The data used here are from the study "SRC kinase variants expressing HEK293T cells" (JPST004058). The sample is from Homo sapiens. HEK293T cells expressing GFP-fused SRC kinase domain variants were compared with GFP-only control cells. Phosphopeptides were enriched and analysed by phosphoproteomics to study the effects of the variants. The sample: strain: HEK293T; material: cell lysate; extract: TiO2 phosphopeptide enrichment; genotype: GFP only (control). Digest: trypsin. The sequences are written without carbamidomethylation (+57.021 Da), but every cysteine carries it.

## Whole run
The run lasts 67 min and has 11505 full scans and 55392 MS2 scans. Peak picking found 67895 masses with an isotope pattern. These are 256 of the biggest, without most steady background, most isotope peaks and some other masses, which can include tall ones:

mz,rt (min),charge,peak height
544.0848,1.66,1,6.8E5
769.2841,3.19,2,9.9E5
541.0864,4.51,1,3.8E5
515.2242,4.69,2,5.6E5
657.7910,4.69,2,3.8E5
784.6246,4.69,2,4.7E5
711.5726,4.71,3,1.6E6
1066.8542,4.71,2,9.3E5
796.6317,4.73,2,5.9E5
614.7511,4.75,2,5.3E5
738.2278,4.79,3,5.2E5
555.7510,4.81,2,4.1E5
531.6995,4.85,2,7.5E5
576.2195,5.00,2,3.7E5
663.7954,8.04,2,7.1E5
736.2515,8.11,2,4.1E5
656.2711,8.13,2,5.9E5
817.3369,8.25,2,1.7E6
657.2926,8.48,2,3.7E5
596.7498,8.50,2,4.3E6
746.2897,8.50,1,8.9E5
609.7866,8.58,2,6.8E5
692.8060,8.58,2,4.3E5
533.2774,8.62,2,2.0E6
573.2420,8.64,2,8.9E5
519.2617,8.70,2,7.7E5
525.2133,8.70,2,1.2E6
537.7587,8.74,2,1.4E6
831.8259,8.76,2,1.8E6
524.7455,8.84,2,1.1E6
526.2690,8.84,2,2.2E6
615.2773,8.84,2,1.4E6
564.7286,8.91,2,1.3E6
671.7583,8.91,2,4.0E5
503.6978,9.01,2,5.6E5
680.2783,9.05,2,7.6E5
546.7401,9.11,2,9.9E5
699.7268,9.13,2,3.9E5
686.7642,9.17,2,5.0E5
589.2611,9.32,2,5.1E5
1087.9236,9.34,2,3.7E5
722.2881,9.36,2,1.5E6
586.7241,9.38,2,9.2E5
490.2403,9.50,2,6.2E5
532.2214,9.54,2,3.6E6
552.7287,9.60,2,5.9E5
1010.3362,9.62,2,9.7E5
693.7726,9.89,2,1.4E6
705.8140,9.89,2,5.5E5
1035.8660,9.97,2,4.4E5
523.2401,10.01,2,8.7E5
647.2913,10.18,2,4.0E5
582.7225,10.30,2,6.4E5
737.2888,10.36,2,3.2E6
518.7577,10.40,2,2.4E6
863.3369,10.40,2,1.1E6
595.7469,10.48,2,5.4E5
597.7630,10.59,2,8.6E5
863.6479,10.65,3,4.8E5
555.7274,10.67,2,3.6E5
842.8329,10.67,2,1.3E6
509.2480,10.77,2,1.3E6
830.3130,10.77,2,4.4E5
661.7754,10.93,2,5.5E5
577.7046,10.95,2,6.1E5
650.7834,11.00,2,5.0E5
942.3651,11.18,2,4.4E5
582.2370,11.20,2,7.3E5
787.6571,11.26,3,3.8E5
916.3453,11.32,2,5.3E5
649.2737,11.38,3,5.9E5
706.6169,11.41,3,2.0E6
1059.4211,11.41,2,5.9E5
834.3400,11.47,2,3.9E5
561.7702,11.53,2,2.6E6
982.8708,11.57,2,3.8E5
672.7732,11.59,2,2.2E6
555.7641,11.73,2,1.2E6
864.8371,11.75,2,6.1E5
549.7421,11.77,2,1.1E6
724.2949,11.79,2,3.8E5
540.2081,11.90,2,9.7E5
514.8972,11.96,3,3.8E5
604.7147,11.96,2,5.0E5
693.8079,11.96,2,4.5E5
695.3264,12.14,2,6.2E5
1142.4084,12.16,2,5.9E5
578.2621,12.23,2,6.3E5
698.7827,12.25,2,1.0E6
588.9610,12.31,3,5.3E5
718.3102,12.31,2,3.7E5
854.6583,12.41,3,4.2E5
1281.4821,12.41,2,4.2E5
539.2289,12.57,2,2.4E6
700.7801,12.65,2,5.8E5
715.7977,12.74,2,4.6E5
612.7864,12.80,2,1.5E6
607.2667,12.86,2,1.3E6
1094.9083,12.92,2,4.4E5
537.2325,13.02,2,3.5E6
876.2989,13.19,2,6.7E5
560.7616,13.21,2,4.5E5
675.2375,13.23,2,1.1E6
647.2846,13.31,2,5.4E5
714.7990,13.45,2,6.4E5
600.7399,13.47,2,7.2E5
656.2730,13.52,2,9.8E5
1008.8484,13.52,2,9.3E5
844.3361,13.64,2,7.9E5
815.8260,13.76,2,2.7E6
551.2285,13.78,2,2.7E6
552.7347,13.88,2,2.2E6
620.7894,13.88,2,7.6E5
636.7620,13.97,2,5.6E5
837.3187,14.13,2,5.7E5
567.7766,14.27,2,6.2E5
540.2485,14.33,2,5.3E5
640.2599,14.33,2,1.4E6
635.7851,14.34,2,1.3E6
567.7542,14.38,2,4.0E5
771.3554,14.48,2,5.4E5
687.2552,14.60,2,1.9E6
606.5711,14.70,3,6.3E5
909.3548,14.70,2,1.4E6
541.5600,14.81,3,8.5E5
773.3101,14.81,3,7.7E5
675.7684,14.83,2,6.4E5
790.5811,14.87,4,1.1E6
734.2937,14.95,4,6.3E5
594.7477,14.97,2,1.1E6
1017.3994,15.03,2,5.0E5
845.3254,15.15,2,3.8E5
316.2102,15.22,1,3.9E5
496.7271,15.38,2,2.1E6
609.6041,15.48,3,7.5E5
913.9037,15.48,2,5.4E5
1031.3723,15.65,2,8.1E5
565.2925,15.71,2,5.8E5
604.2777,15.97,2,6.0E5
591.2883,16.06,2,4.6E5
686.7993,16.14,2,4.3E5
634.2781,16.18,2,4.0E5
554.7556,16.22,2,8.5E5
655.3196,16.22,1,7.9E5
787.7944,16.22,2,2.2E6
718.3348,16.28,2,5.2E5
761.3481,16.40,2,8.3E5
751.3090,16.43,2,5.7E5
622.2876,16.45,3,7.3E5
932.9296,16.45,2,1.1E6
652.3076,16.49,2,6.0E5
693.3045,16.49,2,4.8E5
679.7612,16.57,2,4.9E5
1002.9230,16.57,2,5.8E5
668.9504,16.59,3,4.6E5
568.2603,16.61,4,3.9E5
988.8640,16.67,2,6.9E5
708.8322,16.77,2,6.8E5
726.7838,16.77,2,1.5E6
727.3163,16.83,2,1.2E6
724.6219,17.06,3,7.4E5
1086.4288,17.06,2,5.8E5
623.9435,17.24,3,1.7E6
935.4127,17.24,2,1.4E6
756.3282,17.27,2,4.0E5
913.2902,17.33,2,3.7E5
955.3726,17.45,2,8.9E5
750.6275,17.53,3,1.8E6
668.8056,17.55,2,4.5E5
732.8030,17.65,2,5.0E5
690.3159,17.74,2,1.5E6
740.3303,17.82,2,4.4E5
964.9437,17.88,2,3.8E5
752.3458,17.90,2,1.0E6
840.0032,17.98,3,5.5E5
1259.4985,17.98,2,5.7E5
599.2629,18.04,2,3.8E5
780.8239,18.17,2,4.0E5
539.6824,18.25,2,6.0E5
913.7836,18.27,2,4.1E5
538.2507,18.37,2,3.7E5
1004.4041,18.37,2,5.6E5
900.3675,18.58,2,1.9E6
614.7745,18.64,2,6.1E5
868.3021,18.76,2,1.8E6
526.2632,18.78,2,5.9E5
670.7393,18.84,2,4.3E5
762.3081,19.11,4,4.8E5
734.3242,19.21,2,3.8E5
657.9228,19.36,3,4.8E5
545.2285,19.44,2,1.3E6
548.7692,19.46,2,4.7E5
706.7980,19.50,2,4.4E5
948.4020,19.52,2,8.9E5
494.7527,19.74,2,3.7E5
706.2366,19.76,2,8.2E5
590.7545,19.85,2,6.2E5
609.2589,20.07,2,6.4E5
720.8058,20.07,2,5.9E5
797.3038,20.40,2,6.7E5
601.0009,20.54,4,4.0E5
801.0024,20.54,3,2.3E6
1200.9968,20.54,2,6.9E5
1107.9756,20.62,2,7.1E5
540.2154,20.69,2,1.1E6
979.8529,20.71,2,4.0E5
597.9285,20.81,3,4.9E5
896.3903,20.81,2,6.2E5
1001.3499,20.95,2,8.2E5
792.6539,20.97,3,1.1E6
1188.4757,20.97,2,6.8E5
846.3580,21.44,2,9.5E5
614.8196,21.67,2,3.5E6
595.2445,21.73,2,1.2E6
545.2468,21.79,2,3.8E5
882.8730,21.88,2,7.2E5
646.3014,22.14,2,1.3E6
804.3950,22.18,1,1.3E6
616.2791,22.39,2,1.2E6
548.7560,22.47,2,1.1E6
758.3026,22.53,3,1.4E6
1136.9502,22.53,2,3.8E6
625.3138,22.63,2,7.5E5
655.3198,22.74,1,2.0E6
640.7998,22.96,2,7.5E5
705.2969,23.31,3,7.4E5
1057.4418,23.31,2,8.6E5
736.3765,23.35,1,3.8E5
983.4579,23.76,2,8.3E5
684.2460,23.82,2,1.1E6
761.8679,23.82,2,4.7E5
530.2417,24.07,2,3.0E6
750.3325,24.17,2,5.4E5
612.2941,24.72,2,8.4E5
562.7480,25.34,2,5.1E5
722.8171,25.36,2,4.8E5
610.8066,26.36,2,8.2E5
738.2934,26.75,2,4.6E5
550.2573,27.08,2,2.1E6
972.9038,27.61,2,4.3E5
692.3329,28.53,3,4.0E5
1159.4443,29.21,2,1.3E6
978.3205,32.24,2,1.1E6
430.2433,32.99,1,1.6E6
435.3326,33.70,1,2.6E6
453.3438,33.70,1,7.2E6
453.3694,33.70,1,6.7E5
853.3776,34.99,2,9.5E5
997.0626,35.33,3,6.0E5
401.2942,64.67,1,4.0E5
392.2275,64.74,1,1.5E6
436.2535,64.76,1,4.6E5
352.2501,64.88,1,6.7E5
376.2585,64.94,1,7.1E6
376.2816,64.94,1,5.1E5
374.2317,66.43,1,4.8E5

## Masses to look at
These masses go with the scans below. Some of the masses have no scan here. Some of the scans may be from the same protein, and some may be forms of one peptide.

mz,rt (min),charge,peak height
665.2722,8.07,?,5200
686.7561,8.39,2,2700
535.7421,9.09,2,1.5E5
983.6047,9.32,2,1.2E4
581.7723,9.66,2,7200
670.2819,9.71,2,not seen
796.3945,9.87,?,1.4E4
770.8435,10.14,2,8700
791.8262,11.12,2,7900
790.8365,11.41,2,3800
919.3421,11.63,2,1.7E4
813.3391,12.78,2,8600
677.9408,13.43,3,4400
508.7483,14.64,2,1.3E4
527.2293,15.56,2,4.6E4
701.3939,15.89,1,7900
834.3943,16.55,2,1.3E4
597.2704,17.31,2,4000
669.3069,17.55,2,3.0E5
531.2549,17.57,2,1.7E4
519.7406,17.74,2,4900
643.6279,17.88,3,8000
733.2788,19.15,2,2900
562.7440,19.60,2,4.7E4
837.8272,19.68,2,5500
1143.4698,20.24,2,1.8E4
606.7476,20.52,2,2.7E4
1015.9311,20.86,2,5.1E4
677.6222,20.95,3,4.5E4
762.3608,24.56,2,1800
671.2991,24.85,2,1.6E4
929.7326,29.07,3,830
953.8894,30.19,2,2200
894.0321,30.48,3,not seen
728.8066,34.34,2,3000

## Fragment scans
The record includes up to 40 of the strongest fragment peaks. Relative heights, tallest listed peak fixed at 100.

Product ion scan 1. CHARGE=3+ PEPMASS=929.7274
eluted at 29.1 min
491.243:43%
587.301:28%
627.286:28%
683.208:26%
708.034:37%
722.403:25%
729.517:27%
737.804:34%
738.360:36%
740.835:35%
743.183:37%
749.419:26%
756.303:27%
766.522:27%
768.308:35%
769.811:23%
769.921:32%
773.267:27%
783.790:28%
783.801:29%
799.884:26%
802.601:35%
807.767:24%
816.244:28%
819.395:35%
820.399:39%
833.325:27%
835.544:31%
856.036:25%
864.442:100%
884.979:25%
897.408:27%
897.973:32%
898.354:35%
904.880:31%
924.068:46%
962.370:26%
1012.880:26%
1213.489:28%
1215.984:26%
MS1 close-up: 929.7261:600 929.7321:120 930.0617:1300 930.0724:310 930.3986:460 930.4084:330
Labelled peaks: 491.243 y4; 864.442 y7 +PYL; 627.286 y10++ +MEE; 820.399 b7; 833.325 b14++; 962.370 b16++ +EE; 587.301 y5-NH3; 1215.984 y20-H2O++
Ranked matches:
  LPQQDHTTTTDS(ph)EMEEPYLQESK: 30%
  LPQQDHTTTT(ph)DSEMEEPYLQESK: 10%
  LPQQDHTTT(ph)TDSEMEEPYLQESK: 10%
  LPQQDHTT(ph)TTDSEMEEPYLQESK: 5%
Too few site-determining ions to place the modification firmly.
Source protein: Polyhomeotic-like protein 2 (PHC2, Q8IXK0), if the peptide is right

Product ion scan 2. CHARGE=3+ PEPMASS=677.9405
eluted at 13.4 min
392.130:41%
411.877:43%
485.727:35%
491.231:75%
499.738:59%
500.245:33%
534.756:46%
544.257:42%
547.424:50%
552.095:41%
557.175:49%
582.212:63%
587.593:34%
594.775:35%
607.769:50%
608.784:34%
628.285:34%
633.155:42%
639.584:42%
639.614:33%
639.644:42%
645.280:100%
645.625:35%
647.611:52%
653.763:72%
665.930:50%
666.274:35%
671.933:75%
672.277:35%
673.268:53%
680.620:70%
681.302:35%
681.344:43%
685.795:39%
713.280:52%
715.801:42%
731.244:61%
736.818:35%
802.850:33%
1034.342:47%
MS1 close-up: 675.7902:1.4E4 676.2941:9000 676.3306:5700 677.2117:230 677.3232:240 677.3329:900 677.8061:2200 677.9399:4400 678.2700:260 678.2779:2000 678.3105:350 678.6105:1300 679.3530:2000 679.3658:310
Labelled peaks: 731.244 y6; 1034.342 y9 +SES; 681.344 b7; 499.738 b10++ +STE; 607.769 b12++ +SE; 491.231 b10-NH3++; 685.795 b14-H3PO4++; 802.850 b16-H3PO4++; 645.280 prec-H3PO4+++; 671.933 prec-H2O+++; 672.277 prec-NH3+++
Ranked matches:
  RGGHSSVSTESESS(ph)SFHSS: 35%
  RGGHSSVSTESES(ph)SSFHSS: 30%
  RGGHSSVSTESESSS(ph)FHSS: 20%
Too few site-determining ions to place the modification firmly.
Source protein: C-X-C chemokine receptor type 4 (CXCR4, P61073)

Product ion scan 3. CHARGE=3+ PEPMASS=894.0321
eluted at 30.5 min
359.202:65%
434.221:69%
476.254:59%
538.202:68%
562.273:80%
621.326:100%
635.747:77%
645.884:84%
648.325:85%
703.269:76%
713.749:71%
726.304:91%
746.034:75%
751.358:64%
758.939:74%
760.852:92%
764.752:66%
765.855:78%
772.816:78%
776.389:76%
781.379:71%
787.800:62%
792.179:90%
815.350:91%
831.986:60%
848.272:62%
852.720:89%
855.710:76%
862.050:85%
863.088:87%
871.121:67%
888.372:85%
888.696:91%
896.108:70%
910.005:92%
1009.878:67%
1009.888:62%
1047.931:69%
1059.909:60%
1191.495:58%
Labelled peaks: 434.221 y4; 562.273 y5 +Q; 888.372 prec-NH3+++
Ranked matches:
  NQSEEQSEASSEQLDQFT(ph)QSAEK: 30%
  NQSEEQSEASS(ph)EQLDQFTQSAEK: 5%
  NQSEEQS(ph)EASSEQLDQFTQSAEK: 5%
  NQSEEQSEASSEQLDQFTQS(ph)AEK: 5%
Too few site-determining ions to place the modification firmly.
Source protein: Soluble lamin-associated protein of 75 kDa (FAM169A, Q9Y6X4), if the peptide is right

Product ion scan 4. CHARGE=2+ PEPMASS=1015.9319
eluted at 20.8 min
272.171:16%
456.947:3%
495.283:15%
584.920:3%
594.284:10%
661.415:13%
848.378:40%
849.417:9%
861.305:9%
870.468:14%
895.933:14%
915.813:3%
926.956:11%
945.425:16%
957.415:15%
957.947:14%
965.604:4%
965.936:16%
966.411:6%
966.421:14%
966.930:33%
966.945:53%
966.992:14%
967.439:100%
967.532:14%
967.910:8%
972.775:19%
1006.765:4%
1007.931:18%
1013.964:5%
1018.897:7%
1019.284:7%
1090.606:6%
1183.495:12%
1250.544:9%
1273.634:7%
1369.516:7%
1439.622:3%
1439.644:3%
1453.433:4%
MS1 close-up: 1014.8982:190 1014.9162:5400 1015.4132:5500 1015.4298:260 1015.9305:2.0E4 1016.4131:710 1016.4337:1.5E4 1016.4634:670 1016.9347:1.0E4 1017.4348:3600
Labelled peaks: 272.171 y2 +PR; 861.305 y7; 1183.495 y10 +PPK; 848.378 b8; 945.425 b9 +P; 594.284 b7-H3PO4; 966.945 prec-H3PO4++; 967.439 prec-H3PO4++ 13C
Ranked matches:
  AGLGS(ph)PERPPKTS(ph)PGS(ph)PR: 45%
  AGLGS(ph)PERPPKT(ph)SPGS(ph)PR: 5%
Too few site-determining ions to place the modification firmly.
Source protein: Coiled-coil domain-containing protein 86 (CCDC86, Q9H6F5), if the peptide is right

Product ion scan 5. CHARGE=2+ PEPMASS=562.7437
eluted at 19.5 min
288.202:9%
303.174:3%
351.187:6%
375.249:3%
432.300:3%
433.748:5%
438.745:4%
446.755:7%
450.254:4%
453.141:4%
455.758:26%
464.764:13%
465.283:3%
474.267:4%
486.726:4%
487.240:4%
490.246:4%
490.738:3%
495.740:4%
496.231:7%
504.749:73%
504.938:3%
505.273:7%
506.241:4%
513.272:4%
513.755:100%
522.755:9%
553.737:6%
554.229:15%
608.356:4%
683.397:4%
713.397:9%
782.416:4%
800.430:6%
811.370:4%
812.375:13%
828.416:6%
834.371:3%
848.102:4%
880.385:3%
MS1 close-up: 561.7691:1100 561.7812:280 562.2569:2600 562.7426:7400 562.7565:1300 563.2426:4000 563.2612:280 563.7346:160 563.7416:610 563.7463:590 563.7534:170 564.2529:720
Labelled peaks: 288.202 y2 +LR; 811.370 y7-H3PO4; 453.141 b4-NH3; 513.755 prec-H3PO4++; 553.737 prec-H2O++; 554.229 prec-NH3++
Ranked matches:
  KSS(ph)SSS(ph)LLR: 15%
  KSS(ph)SS(ph)SLLR: 10%
  KSS(ph)S(ph)SSLLR: 10%
  KSSS(ph)SS(ph)LLR: 10%
Too few site-determining ions to place the modification firmly.
Source protein: Transmembrane protein 237 (TMEM237, Q96Q45), if the peptide is right

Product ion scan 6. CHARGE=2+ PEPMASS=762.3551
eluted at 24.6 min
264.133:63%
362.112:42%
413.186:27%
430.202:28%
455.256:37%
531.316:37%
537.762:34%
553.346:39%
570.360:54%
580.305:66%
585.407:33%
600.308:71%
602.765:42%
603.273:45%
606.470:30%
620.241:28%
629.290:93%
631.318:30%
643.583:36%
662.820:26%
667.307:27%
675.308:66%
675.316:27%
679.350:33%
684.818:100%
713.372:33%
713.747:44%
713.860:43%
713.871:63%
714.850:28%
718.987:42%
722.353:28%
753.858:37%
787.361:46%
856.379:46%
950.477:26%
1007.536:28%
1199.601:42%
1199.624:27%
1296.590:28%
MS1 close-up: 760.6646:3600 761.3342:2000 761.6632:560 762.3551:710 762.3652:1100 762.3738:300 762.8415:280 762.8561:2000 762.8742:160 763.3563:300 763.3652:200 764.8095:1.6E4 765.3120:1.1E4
Labelled peaks: 570.360 y6; 950.477 y10; 1296.590 y14; 787.361 b10; 455.256 y11-H3PO4++; 675.308 y15-H2O++; 856.379 b11-H3PO4; 713.372 prec-H3PO4++; 753.858 prec-NH3++
Ranked matches:
  GVASDSGGGVS(ph)PALAAK: 90%
Source protein: Formin-2 (FMN2, Q9NZ56)

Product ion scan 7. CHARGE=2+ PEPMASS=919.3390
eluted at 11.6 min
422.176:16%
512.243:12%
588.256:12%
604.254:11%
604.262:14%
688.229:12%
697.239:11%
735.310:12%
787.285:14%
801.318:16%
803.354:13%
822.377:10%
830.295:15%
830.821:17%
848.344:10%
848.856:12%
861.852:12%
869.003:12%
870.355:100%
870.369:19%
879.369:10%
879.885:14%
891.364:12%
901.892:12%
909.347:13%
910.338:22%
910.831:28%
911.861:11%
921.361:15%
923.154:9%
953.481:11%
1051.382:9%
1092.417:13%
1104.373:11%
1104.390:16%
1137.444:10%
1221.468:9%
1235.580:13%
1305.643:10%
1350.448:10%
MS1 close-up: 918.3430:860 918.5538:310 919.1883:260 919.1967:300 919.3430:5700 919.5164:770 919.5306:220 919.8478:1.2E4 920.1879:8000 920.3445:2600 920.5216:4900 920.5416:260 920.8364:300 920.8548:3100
Labelled peaks: 422.176 y3 +SCR; 787.285 y6 +TS(ph)P; 604.254 b6; 735.310 b7 +M; 1051.382 b10 +NSD; 588.256 y5-H3PO4; 891.364 y8-H3PO4; 1221.468 b12-H3PO4; 870.355 prec-H3PO4++; 910.338 prec-H2O++; 910.831 prec-NH3++
Ranked matches:
  KSDASDMNSDTS(ph)PSCR: 65%
  KSDASDMNSDTSPS(ph)CR: 20%
Too few site-determining ions to place the modification firmly.
Source protein: Proline and serine-rich protein 2 (PROSER2, Q86WR7)

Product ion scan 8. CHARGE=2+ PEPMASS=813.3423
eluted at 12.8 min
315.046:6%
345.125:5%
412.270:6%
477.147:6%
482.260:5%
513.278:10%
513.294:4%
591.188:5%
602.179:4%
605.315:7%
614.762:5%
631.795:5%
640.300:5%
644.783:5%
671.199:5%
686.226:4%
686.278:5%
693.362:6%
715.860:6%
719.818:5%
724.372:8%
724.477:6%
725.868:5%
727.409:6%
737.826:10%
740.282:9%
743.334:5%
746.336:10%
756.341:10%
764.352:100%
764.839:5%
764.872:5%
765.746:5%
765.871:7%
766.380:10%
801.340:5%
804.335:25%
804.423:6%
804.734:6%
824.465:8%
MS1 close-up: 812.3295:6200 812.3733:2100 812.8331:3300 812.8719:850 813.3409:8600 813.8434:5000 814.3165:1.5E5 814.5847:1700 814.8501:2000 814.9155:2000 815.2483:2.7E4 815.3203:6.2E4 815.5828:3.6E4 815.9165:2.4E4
Labelled peaks: 513.278 y4; 727.409 y6 +TI; 824.465 y7 +P; 477.147 b4; 740.282 b13++; 605.315 y12-H3PO4++; 764.352 prec-H3PO4++; 804.335 prec-H2O++
Ranked matches:
  T(ph)HSAGTS(ph)PTITHQK: 55%
  T(ph)HSAGT(ph)SPTITHQK: 15%
  T(ph)HS(ph)AGTSPTITHQK: 15%
Too few site-determining ions to place the modification firmly.
Source protein: Insulin receptor substrate 1 (IRS1, P35568)

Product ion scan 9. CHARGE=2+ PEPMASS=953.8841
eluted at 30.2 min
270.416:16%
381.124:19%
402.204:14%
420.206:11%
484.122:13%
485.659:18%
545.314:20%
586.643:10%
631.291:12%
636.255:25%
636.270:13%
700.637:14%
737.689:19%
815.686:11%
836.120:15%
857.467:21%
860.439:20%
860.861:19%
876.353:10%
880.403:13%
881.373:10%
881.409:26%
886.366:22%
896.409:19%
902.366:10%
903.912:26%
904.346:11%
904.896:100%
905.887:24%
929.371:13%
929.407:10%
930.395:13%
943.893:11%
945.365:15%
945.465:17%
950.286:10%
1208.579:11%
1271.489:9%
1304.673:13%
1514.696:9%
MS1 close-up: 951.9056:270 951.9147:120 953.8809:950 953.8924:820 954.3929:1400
Labelled peaks: 420.206 y4; 880.403 y8; 1208.579 y11 +QLS; 1271.489 b10; 636.255 b10++; 876.353 y15-H2O++; 904.896 prec-H3PO4++; 945.365 prec-NH3++; 381.124 CGY internal
Ranked matches:
  HCGYT(ph)QLSPFSEDSAK: 45%
  HCGYTQLS(ph)PFSEDSAK: 30%
  HCGY(ph)TQLSPFSEDSAK: 15%
Too few site-determining ions to place the modification firmly.
Source protein: Ubiquitin carboxyl-terminal hydrolase 54 (USP54, Q70EL1)

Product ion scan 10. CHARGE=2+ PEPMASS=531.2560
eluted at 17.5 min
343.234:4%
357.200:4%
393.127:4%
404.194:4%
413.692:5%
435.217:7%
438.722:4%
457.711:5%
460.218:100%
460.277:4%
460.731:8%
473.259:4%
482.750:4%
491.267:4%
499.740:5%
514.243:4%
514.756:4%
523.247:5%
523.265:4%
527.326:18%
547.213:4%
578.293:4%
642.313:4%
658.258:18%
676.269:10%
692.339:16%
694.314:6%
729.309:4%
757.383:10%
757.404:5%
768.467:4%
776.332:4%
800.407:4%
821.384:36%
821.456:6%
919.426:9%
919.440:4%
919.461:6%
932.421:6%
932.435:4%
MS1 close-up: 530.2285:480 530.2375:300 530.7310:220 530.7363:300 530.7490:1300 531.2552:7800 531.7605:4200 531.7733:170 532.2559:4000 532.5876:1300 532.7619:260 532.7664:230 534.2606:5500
Labelled peaks: 343.234 y3 +VPK; 527.326 y5 +PS; 694.314 y6 +S(ph); 919.426 y8 +PQ; 460.218 y8++; 821.456 y8-H3PO4; 676.269 PQS(ph)PSV internal
Ranked matches:
  AAPQS(ph)PSVPK: 90%
Source protein: Nuclear pore complex protein Nup155 (NUP155, O75694)

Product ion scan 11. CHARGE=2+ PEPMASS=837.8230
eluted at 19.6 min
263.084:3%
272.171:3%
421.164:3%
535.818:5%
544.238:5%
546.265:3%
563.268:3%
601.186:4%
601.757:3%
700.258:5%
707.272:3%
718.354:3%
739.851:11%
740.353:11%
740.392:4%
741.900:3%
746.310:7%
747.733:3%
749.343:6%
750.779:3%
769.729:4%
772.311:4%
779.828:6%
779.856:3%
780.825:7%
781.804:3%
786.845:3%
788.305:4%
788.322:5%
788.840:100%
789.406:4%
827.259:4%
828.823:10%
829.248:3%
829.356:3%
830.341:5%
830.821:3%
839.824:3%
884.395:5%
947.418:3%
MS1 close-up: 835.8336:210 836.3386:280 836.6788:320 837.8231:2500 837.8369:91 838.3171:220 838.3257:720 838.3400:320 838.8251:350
Labelled peaks: 272.171 y2 +PR; 707.272 y12++; 546.265 b5; 884.395 b8 +SNH; 750.779 b13++; 421.164 y3-H2O; 830.341 y7-H3PO4; 788.840 prec-H3PO4++; 828.823 prec-H2O++
Ranked matches:
  NFIGNSNHGS(ph)QS(ph)PR: 85%
Source protein: Histone-lysine N-methyltransferase MECOM (MECOM, Q03112)

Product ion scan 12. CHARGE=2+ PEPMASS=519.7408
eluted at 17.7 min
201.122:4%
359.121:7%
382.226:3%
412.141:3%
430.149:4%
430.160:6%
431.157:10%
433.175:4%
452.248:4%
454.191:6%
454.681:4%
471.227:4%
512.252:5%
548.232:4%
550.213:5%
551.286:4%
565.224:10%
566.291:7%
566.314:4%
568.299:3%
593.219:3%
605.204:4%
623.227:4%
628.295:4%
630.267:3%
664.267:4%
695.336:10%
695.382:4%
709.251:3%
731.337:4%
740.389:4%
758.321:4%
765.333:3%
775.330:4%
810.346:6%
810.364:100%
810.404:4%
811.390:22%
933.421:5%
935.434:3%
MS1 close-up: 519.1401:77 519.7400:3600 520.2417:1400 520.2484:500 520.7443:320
Labelled peaks: 452.248 y4; 566.291 y5 +N; 695.336 y6 +E; 810.364 y7 +D; 201.122 a2; 359.121 DEN internal
Ranked matches:
  DIDENAYAK: 99%
Source protein: 26S proteasome non-ATPase regulatory subunit 2 (PSMD2, Q13200)

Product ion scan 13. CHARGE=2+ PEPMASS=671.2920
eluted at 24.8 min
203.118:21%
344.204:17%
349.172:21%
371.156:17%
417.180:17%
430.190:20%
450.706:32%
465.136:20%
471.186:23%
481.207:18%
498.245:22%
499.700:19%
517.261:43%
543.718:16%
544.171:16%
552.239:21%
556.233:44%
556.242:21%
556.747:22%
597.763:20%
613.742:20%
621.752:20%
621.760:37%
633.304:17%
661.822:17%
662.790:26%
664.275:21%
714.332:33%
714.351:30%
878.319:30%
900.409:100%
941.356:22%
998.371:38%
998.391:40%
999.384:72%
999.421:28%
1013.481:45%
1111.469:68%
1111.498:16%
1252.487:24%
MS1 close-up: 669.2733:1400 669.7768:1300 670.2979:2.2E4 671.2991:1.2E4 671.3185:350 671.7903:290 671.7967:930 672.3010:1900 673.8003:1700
Labelled peaks: 349.172 y3 +DSK; 517.261 y5 +PA; 941.356 y8 +ET(ph)N; 471.186 y8++; 998.391 y9 +G; 499.700 y9++; 1111.469 y10 +L; 556.233 y10++; 621.760 y11++ +M; 344.204 b3 +VML; 714.351 y7-H3PO4; 900.409 y9-H3PO4; 450.706 y9-H3PO4++; 1013.481 y10-H3PO4; 203.118 a2; 662.790 prec-NH3++; 371.156 PADS internal
Ranked matches:
  VMLGET(ph)NPADSK: 99%
Source protein: Nucleoside diphosphate kinase B (NME2, P22392) (or a close relative)

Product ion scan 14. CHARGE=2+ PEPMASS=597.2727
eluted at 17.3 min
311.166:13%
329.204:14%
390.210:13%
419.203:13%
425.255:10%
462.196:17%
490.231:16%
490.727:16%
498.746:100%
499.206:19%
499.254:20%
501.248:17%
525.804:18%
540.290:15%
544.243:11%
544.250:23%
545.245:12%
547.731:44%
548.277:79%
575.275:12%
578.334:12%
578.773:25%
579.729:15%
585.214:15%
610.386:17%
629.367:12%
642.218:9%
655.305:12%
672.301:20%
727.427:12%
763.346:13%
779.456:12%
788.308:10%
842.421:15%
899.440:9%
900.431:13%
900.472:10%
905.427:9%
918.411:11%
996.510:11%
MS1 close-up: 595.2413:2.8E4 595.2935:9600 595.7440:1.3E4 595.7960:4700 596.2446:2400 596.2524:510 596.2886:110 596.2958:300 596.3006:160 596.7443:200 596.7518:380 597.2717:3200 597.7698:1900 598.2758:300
Labelled peaks: 642.218 y5; 499.206 y9++; 547.731 y10++ +P; 311.166 b4; 544.250 y5-H3PO4; 672.301 y6-H3PO4; 842.421 y8-H3PO4; 899.440 y9-H3PO4; 498.746 y10-H3PO4++; 548.277 prec-H3PO4++
Ranked matches:
  VPGGLQGS(ph)QDR: 99%
Source protein: YLP motif-containing protein 1 (YLPM1, P49750)

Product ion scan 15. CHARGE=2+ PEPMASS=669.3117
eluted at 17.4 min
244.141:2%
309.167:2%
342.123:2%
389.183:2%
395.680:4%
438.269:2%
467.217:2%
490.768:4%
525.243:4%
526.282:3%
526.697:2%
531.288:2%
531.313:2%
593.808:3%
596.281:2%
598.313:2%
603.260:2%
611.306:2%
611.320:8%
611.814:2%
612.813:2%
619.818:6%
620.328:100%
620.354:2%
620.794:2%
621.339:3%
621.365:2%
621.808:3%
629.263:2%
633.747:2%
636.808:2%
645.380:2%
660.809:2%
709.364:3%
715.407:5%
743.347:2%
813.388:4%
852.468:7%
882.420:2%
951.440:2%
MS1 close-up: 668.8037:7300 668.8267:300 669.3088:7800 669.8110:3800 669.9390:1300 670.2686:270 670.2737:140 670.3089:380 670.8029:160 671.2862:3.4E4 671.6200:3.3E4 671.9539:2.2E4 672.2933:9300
Labelled peaks: 629.263 y5; 813.388 y7 +AL; 525.243 b5; 596.281 b6 +A; 709.364 b7 +L; 244.141 y2-H3PO4; 531.288 y5-H3PO4; 715.407 y7-H3PO4; 852.468 y8-H3PO4; 467.217 y8-NH3++; 490.768 y9-H3PO4++; 526.282 y10-H3PO4++; 620.328 prec-H3PO4++; 660.809 prec-NH3++
Ranked matches:
  TSAQHALTSVS(ph)R: 85%
  TSAQHALTS(ph)VSR: 5%
Too few site-determining ions to place the modification firmly.
Source protein: C-X-C chemokine receptor type 4 (CXCR4, P61073)

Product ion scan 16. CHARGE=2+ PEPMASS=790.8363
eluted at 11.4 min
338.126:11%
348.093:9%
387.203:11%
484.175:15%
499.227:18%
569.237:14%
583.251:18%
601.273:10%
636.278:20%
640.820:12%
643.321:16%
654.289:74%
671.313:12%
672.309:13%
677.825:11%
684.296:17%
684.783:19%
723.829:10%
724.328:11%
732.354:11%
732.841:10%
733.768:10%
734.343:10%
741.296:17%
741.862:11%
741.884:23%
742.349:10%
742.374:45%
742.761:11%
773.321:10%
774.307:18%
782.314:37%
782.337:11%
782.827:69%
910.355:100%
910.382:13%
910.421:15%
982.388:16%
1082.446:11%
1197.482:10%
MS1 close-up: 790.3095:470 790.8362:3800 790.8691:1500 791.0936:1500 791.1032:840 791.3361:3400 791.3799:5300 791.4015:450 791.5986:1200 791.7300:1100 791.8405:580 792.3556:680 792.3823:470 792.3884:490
Labelled peaks: 569.237 y5; 910.355 y8 +PED; 1082.446 y10 +TA; 741.296 y14++; 499.227 b5; 671.313 b7 +TA; 583.251 b6-NH3; 654.289 b7-NH3; 643.321 a7; 782.314 prec-NH3++
Ranked matches:
  VNNGNTAPEDSS(ph)PAK: 65%
  VNNGNTAPEDS(ph)SPAK: 25%
Too few site-determining ions to place the modification firmly.
Source protein: Poly [ADP-ribose] polymerase 2 (PARP2, Q9UGN5)

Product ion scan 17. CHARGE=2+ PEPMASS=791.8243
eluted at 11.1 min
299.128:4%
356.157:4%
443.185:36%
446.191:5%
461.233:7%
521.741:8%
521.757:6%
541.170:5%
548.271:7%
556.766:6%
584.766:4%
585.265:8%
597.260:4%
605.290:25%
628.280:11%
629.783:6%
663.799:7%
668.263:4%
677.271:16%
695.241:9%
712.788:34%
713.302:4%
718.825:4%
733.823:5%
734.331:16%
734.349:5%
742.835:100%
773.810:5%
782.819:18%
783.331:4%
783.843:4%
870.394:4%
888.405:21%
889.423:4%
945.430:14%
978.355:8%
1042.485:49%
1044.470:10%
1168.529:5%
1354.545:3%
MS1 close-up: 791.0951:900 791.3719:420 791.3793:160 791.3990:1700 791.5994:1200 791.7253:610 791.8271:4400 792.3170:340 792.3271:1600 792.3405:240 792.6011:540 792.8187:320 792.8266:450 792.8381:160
Labelled peaks: -
Ranked matches: no confident match

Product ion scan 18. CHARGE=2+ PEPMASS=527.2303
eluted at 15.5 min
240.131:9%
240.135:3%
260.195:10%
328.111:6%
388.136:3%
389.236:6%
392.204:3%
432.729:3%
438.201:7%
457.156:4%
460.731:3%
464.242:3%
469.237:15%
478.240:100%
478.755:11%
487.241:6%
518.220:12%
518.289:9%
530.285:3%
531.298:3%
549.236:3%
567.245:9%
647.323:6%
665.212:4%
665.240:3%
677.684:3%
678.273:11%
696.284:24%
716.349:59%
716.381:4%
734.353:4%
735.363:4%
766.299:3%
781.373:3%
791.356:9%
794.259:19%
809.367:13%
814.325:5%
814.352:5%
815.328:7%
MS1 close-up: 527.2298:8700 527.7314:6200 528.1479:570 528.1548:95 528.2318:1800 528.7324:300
Labelled peaks: 260.195 y2 +LK; 389.236 y3 +E; 518.289 y4 +E; 647.323 y5 +E; 814.325 y6 +S(ph); 240.135 b2 +(pyro)-QK; 665.212 b5 +S(ph)EE; 794.259 b6 +E; 716.349 y6-H3PO4; 438.201 b4-H3PO4; 567.245 b5-H3PO4; 696.284 b6-H3PO4; 809.367 b7-H3PO4; 478.240 prec-H3PO4++; 518.220 prec-H2O++; 388.136 EEE internal
Ranked matches:
  (pyro)-QKS(ph)EEELK: 99%
Source protein: Small kinetochore-associated protein (KNSTRN, Q9Y448)

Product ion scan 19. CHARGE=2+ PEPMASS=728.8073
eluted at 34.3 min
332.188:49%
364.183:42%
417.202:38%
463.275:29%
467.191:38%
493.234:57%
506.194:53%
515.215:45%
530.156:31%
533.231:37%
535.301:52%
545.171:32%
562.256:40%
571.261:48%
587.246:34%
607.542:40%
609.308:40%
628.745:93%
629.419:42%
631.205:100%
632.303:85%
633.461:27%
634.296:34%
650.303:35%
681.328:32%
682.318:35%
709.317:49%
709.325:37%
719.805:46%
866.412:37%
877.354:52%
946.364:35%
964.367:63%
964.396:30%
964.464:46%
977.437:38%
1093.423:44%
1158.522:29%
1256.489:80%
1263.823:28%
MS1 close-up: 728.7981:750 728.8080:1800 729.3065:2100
Labelled peaks: 631.205 y5; 877.354 y7 +FV; 964.367 y8 +S; 1093.423 y9 +E; 1256.489 y10 +Y; 628.745 y10++; 364.183 b3 +SLY; 493.234 b4 +E; 533.231 y5-H3PO4; 632.303 y6-H3PO4; 866.412 y8-H3PO4; 946.364 y8-H2O; 1158.522 y10-H3PO4; 562.256 b5-H2O; 709.317 b6-H2O; 719.805 prec-H2O++
Ranked matches:
  SLYESFVS(ph)SSDR: 35%
  SLYESFVSSS(ph)DR: 35%
  SLYESFVSS(ph)SDR: 25%
Too few site-determining ions to place the modification firmly.
Source protein: Negative elongation factor E (NELFE, P18615)

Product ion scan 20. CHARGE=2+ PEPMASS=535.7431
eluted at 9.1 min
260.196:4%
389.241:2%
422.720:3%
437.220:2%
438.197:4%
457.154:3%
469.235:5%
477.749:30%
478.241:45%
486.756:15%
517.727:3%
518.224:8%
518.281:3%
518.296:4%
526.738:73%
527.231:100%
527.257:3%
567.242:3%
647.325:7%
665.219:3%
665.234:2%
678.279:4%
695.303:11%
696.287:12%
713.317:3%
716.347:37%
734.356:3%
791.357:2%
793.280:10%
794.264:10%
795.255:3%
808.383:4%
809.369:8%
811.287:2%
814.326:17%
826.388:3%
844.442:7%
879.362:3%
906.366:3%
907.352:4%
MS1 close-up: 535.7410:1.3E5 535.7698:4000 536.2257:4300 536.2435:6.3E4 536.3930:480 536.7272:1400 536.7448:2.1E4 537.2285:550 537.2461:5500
Compared with scan 18, the neutral mass is about 17.03 Da heavier. Recurring here: that scan's y2, y3, y4, y5 and y6. Moved by the same mass: scan 18's b6 to 811.287.
Labelled peaks: 260.196 y2 +LK; 389.241 y3 +E; 518.281 y4 +E; 647.325 y5 +E; 814.326 y6 +S(ph); 811.287 b6; 716.347 y6-H3PO4; 844.442 y7-H3PO4; 422.720 y7-H3PO4++; 665.219 b5-NH3; 713.317 b6-H3PO4; 793.280 b6-H2O; 794.264 b6-NH3; 826.388 b7-H3PO4; 906.366 b7-H2O; 907.352 b7-NH3; 486.756 prec-H3PO4++; 526.738 prec-H2O++; 527.231 prec-NH3++
Ranked matches:
  QKS(ph)EEELK: 99%
Source protein: Small kinetochore-associated protein (KNSTRN, Q9Y448)

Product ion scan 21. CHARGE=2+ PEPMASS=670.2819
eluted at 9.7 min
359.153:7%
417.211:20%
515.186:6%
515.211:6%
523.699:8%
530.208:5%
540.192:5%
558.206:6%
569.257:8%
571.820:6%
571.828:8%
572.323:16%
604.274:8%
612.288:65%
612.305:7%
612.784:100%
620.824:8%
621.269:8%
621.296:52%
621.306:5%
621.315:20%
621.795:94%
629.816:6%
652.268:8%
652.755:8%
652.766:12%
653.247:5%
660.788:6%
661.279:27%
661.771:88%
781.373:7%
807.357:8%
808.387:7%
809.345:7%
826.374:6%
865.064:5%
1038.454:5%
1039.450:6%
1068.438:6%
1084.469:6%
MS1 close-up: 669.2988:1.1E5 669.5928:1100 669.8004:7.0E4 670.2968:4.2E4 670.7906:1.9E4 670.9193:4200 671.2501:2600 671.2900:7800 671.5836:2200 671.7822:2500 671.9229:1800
Labelled peaks: 515.186 y5; 359.153 b3 +QET; 417.211 y5-H3PO4; 558.206 b5-NH3; 807.357 b7-H2O; 1038.454 b10-H3PO4; 621.296 prec-H3PO4++; 661.279 prec-H2O++; 661.771 prec-NH3++; 1039.450 b10-H3PO4 13C
Ranked matches:
  QETESLHGSS(ph)GK: 55%
  QETESLHGS(ph)SGK: 30%
Too few site-determining ions to place the modification firmly.
Source protein: Exocyst complex component 1 (EXOC1, Q9NV70)

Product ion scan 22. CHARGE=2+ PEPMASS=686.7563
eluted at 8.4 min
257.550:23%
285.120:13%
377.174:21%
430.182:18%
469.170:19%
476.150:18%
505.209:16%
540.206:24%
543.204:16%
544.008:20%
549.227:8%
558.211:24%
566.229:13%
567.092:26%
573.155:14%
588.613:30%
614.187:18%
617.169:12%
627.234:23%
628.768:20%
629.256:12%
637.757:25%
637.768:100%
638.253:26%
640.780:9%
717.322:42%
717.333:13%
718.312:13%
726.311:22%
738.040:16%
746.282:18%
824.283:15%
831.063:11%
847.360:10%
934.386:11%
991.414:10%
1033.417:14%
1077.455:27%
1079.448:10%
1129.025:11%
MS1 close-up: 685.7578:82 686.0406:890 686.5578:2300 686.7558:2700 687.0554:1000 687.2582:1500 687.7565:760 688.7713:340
Labelled peaks: 377.174 y3 +SDR; 549.227 y5 +GD; 717.322 y7 +PA; 1077.455 y11; 824.283 b9; 566.229 y12-NH3++; 285.120 b4-H3PO4; 558.211 b7-H3PO4; 726.311 b9-H3PO4; 637.768 prec-H3PO4++; 543.204 PAGDSD internal
Ranked matches:
  GS(ph)ASGSEPAGDSDR: 35%
  GSASGS(ph)EPAGDSDR: 25%
  GSAS(ph)GSEPAGDSDR: 25%
Too few site-determining ions to place the modification firmly.
Source protein: Biotin--protein ligase (HLCS, P50747)

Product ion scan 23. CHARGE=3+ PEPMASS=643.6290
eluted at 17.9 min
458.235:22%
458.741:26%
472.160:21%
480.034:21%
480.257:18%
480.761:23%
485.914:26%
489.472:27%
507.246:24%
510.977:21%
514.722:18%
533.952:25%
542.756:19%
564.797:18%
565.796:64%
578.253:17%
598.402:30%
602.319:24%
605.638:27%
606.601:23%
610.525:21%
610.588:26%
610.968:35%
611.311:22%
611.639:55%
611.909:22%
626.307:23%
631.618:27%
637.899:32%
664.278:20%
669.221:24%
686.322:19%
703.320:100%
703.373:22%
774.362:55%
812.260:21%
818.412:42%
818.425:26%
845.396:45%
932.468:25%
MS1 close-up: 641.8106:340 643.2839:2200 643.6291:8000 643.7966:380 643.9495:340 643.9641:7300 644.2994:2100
Labelled peaks: 703.320 y7; 774.362 y8 +A; 845.396 y9 +A; 507.246 y11++ +PA; 818.412 b8-H3PO4; 610.968 prec-H3PO4+++
Ranked matches:
  APVQPQQS(ph)PAAAPGGTDEK: 60%
Source protein: 26S proteasome non-ATPase regulatory subunit 2 (PSMD2, Q13200), if the peptide is right

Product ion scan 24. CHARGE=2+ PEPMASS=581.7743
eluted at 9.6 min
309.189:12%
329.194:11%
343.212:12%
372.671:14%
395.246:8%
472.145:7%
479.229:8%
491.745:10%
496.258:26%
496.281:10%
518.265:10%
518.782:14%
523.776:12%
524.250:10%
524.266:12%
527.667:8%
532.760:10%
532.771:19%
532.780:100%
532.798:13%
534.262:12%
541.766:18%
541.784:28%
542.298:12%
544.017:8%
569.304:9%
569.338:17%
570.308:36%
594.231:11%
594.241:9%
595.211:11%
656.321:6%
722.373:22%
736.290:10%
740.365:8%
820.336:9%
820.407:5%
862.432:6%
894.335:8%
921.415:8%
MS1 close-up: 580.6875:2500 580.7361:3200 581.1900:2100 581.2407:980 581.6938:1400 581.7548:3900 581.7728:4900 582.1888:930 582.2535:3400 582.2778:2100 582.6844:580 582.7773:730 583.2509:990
Labelled peaks: 343.212 y3 +PAR; 569.304 y5 +PE; 594.241 b6; 820.336 b8 +PE; 496.258 b6-H3PO4; 532.780 prec-H3PO4++
Ranked matches:
  RGAAAS(ph)PEPAR: 90%
Source protein: Matrix-remodeling-associated protein 7 (MXRA7, P84157)

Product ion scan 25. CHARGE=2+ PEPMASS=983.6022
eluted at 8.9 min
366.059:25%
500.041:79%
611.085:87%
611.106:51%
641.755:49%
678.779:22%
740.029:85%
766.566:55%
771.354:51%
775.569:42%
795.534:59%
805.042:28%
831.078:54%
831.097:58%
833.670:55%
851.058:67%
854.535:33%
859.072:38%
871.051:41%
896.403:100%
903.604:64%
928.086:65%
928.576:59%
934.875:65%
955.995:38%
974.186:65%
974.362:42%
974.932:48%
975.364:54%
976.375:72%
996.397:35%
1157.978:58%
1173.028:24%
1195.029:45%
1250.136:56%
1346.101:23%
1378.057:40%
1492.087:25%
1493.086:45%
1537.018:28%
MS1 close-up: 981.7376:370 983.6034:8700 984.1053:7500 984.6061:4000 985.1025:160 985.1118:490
Labelled peaks: -
Ranked matches: no confident match

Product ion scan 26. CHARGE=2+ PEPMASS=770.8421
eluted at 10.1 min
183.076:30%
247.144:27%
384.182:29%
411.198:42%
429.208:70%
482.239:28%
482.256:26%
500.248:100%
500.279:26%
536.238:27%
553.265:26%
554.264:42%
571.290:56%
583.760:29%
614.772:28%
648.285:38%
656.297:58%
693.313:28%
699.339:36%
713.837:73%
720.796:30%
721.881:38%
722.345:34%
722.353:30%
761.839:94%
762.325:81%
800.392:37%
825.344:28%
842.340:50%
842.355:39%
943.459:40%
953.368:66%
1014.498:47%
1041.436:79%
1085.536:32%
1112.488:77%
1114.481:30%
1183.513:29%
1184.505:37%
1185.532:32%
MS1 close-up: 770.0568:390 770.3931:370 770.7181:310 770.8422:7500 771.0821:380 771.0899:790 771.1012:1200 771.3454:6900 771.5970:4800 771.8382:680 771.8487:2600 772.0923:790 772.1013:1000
Labelled peaks: 842.340 y8; 1041.436 y10 +AQ; 1112.488 y11 +A; 1183.513 y12 +A; 656.297 y13++ +Q; 429.208 b5; 500.248 b6 +A; 571.290 b7 +A; 699.339 b8 +Q; 800.392 b9 +T; 953.368 y9-NH3; 943.459 y10-H3PO4; 1014.498 y11-H3PO4; 1085.536 y12-H3PO4; 411.198 b5-H2O; 482.239 b6-H2O; 553.265 b7-H2O; 554.264 b7-NH3; 761.839 prec-H2O++; 762.325 prec-NH3++
Ranked matches:
  SAAQAAAQTNS(ph)NAAGK: 75%
  SAAQAAAQT(ph)NSNAAGK: 10%
Too few site-determining ions to place the modification firmly.
Source protein: SERPINE1 mRNA-binding protein 1 (SERBP1, Q8NC51)

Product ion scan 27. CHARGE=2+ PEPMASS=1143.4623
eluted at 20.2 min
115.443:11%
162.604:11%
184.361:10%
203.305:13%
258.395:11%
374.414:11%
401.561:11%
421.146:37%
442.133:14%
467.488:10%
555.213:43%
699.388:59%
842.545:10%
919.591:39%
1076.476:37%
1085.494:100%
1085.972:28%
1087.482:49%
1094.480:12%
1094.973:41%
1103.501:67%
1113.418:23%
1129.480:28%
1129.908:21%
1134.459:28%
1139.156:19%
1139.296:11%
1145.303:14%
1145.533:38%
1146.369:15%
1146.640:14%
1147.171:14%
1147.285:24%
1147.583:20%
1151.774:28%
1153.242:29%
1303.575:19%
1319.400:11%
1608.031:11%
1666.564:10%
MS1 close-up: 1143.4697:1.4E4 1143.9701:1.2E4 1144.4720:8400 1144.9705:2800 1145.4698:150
Labelled peaks: -
Ranked matches: unknown

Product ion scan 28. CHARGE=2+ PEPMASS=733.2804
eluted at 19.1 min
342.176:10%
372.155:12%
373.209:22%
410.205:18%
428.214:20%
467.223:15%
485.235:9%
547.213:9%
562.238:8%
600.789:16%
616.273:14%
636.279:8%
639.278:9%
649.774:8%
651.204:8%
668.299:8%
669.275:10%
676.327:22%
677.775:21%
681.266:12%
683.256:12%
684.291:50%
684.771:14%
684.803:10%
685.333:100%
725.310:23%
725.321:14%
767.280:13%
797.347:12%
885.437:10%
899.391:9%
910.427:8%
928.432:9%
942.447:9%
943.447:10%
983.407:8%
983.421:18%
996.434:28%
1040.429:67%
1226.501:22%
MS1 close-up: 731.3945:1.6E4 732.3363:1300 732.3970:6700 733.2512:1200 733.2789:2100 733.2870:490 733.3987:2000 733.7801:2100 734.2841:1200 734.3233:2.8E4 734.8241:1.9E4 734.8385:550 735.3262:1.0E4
Labelled peaks: 681.266 y6; 899.391 y8 +FA; 996.434 y9 +P; 372.155 b5-H3PO4; 616.273 b7-H3PO4; 767.280 b8-H2O; 684.291 prec-H3PO4++
Ranked matches:
  TGSGS(ph)PFAGNS(ph)PAR: 70%
  TGS(ph)GSPFAGNS(ph)PAR: 10%
  T(ph)GSGSPFAGNS(ph)PAR: 5%
Too few site-determining ions to place the modification firmly.
Source protein: Zinc finger CCCH domain-containing protein 4 (ZC3H4, Q9UPT8)

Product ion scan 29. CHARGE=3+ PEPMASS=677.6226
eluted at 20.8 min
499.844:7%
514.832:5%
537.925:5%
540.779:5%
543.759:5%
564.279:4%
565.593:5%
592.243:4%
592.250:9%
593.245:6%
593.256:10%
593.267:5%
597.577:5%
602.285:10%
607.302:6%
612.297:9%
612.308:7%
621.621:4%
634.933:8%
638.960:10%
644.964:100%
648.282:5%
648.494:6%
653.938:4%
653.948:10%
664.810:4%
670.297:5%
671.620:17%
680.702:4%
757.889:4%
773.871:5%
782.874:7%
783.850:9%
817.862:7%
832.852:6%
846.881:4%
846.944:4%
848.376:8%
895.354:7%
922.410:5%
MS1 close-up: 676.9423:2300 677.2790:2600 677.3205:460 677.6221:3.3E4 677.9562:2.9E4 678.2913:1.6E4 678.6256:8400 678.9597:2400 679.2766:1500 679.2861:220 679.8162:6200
Labelled peaks: 593.245 y5; 592.250 y10++; 670.297 y11++ +R; 895.354 y15++; 634.933 y16+++ +L; 653.948 y17+++ +G; 848.376 b8; 817.862 y14-H3PO4++; 644.964 prec-H3PO4+++; 671.620 prec-H2O+++
Ranked matches:
  AGLGS(ph)PERPPKTS(ph)PGS(ph)PR: 30%
  AGLGS(ph)PERPPKT(ph)SPGS(ph)PR: 5%
Too few site-determining ions to place the modification firmly.
Source protein: Coiled-coil domain-containing protein 86 (CCDC86, Q9H6F5), if the peptide is right

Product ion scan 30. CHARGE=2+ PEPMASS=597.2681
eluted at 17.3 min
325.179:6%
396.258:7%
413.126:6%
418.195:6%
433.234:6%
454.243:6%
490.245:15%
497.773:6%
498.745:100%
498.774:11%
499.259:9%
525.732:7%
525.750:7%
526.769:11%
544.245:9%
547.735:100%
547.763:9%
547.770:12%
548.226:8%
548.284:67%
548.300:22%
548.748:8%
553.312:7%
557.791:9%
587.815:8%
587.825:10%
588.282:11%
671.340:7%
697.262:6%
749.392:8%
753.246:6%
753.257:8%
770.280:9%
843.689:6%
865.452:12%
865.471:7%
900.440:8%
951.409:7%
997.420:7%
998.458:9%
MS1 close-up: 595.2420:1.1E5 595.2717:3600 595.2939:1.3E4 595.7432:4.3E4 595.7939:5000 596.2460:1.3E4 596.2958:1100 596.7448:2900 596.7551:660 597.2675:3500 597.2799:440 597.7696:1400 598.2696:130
Labelled peaks: 770.280 y6; 997.420 y9 +GGL; 547.735 y10++ +P; 544.245 y5-H3PO4; 753.257 y6-NH3; 498.745 y10-H3PO4++; 548.284 prec-H3PO4++
Ranked matches:
  VPGGLQGS(ph)QDR: 90%
Source protein: YLP motif-containing protein 1 (YLPM1, P49750)

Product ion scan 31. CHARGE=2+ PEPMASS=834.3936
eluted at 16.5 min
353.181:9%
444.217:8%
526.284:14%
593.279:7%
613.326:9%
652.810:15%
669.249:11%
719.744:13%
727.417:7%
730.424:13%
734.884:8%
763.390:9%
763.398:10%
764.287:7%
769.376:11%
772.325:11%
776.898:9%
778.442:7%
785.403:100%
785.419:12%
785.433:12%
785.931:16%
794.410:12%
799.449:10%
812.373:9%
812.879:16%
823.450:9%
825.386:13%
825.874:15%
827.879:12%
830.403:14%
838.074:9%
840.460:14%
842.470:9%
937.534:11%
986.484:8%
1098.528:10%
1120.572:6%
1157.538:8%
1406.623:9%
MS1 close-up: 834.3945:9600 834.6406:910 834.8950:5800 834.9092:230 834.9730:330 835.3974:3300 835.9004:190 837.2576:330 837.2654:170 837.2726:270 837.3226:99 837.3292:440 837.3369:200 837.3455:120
Labelled peaks: 526.284 b5; 613.326 b6 +S; 840.460 b8 +AR; 1406.623 b13; 734.884 y14-H3PO4++; 1120.572 b11-H3PO4; 785.403 prec-H3PO4++; 825.386 prec-H2O++; 825.874 prec-NH3++; 444.217 ESAR internal
Ranked matches:
  TPVVESARPNS(ph)TSSR: 45%
  TPVVESARPNSTS(ph)SR: 20%
  TPVVESARPNSTSS(ph)R: 15%
  TPVVESARPNST(ph)SSR: 5%
Too few site-determining ions to place the modification firmly.
Source protein: Autism susceptibility gene 2 protein (AUTS2, Q8WXX7)

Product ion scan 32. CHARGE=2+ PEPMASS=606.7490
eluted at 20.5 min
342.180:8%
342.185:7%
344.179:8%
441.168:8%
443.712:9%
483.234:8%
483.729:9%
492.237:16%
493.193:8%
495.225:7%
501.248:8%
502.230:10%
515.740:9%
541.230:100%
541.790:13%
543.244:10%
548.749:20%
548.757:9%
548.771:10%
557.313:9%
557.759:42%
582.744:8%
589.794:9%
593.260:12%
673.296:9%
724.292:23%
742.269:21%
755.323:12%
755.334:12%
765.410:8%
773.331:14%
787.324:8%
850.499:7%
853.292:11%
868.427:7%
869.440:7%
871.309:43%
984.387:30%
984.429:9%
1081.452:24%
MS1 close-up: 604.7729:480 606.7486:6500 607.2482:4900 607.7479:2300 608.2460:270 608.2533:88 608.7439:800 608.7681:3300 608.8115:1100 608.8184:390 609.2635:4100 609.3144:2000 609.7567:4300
Labelled peaks: 742.269 y6; 871.309 y7 +E; 984.387 y8 +I; 1081.452 y9 +P; 541.230 y9++; 342.185 b3 +MPI; 673.296 b6 +EDS; 773.331 y7-H3PO4; 853.292 y7-H2O; 443.712 y8-H3PO4++; 492.237 y9-H3PO4++; 557.759 prec-H3PO4++
Ranked matches:
  MPIEDSS(ph)PEK: 90%
  MPIEDS(ph)SPEK: 10%
Too few site-determining ions to place the modification firmly.
Source protein: Nuclear receptor corepressor 1 (NCOR1, O75376)

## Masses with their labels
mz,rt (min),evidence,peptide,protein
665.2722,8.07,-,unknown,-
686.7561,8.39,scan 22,GS(ph)ASGSEPAGDSDR (site uncertain),HLCS
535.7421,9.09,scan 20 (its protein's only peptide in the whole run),QKS(ph)EEELK,KNSTRN (rests on one peptide)
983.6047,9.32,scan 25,unknown,-
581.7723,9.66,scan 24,RGAAAS(ph)PEPAR,MXRA7
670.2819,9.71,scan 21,QETESLHGSS(ph)GK (site uncertain),EXOC1
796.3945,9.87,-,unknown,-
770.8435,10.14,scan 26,SAAQAAAQTNS(ph)NAAGK (site uncertain),SERBP1
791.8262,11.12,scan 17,unknown,-
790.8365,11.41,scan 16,VNNGNTAPEDSS(ph)PAK (site uncertain),PARP2
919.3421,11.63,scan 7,KSDASDMNSDTS(ph)PSCR (site uncertain),PROSER2
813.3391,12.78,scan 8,T(ph)HSAGTS(ph)PTITHQK (site uncertain),IRS1
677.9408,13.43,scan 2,RGGHSSVSTESESS(ph)SFHSS (site uncertain),CXCR4
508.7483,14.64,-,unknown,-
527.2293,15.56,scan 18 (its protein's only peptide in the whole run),(pyro)-QKS(ph)EEELK,KNSTRN (rests on one peptide)
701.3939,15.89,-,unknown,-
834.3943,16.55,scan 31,TPVVESARPNS(ph)TSSR (site uncertain),AUTS2
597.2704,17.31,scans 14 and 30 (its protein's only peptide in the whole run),VPGGLQGS(ph)QDR,YLPM1 (rests on one peptide)
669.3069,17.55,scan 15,TSAQHALTSVS(ph)R (site uncertain),CXCR4
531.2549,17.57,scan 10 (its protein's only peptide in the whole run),AAPQS(ph)PSVPK,NUP155 (rests on one peptide)
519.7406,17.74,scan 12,DIDENAYAK,PSMD2
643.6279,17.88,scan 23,APVQPQQS(ph)PAAAPGGTDEK (uncertain),"PSMD2, if the peptide is right"
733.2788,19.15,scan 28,TGSGS(ph)PFAGNS(ph)PAR (site uncertain),ZC3H4
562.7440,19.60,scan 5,KSS(ph)SSS(ph)LLR (only a guess),"TMEM237, if the peptide is right"
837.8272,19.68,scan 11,NFIGNSNHGS(ph)QS(ph)PR,MECOM
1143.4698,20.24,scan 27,unknown,-
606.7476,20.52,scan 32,MPIEDSS(ph)PEK (site uncertain),NCOR1
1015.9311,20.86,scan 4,AGLGS(ph)PERPPKTS(ph)PGS(ph)PR (only a guess),"CCDC86, if the peptide is right"
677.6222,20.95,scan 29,AGLGS(ph)PERPPKTS(ph)PGS(ph)PR (only a guess),"CCDC86, if the peptide is right"
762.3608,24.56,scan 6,GVASDSGGGVS(ph)PALAAK,FMN2
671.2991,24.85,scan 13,VMLGET(ph)NPADSK,NME2 (or a close relative)
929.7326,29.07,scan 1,LPQQDHTTTTDS(ph)EMEEPYLQESK (only a guess),"PHC2, if the peptide is right"
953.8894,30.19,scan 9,HCGYT(ph)QLSPFSEDSAK (site uncertain),USP54
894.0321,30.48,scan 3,NQSEEQSEASSEQLDQFT(ph)QSAEK (only a guess),"FAM169A, if the peptide is right"
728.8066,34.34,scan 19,SLYESFVS(ph)SSDR (site uncertain),NELFE

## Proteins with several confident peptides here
- Scans 2 and 15: 2 peptides of C-X-C chemokine receptor type 4 (CXCR4, P61073). These scans cover residues 311-322 and 334-352 of its 352 residues.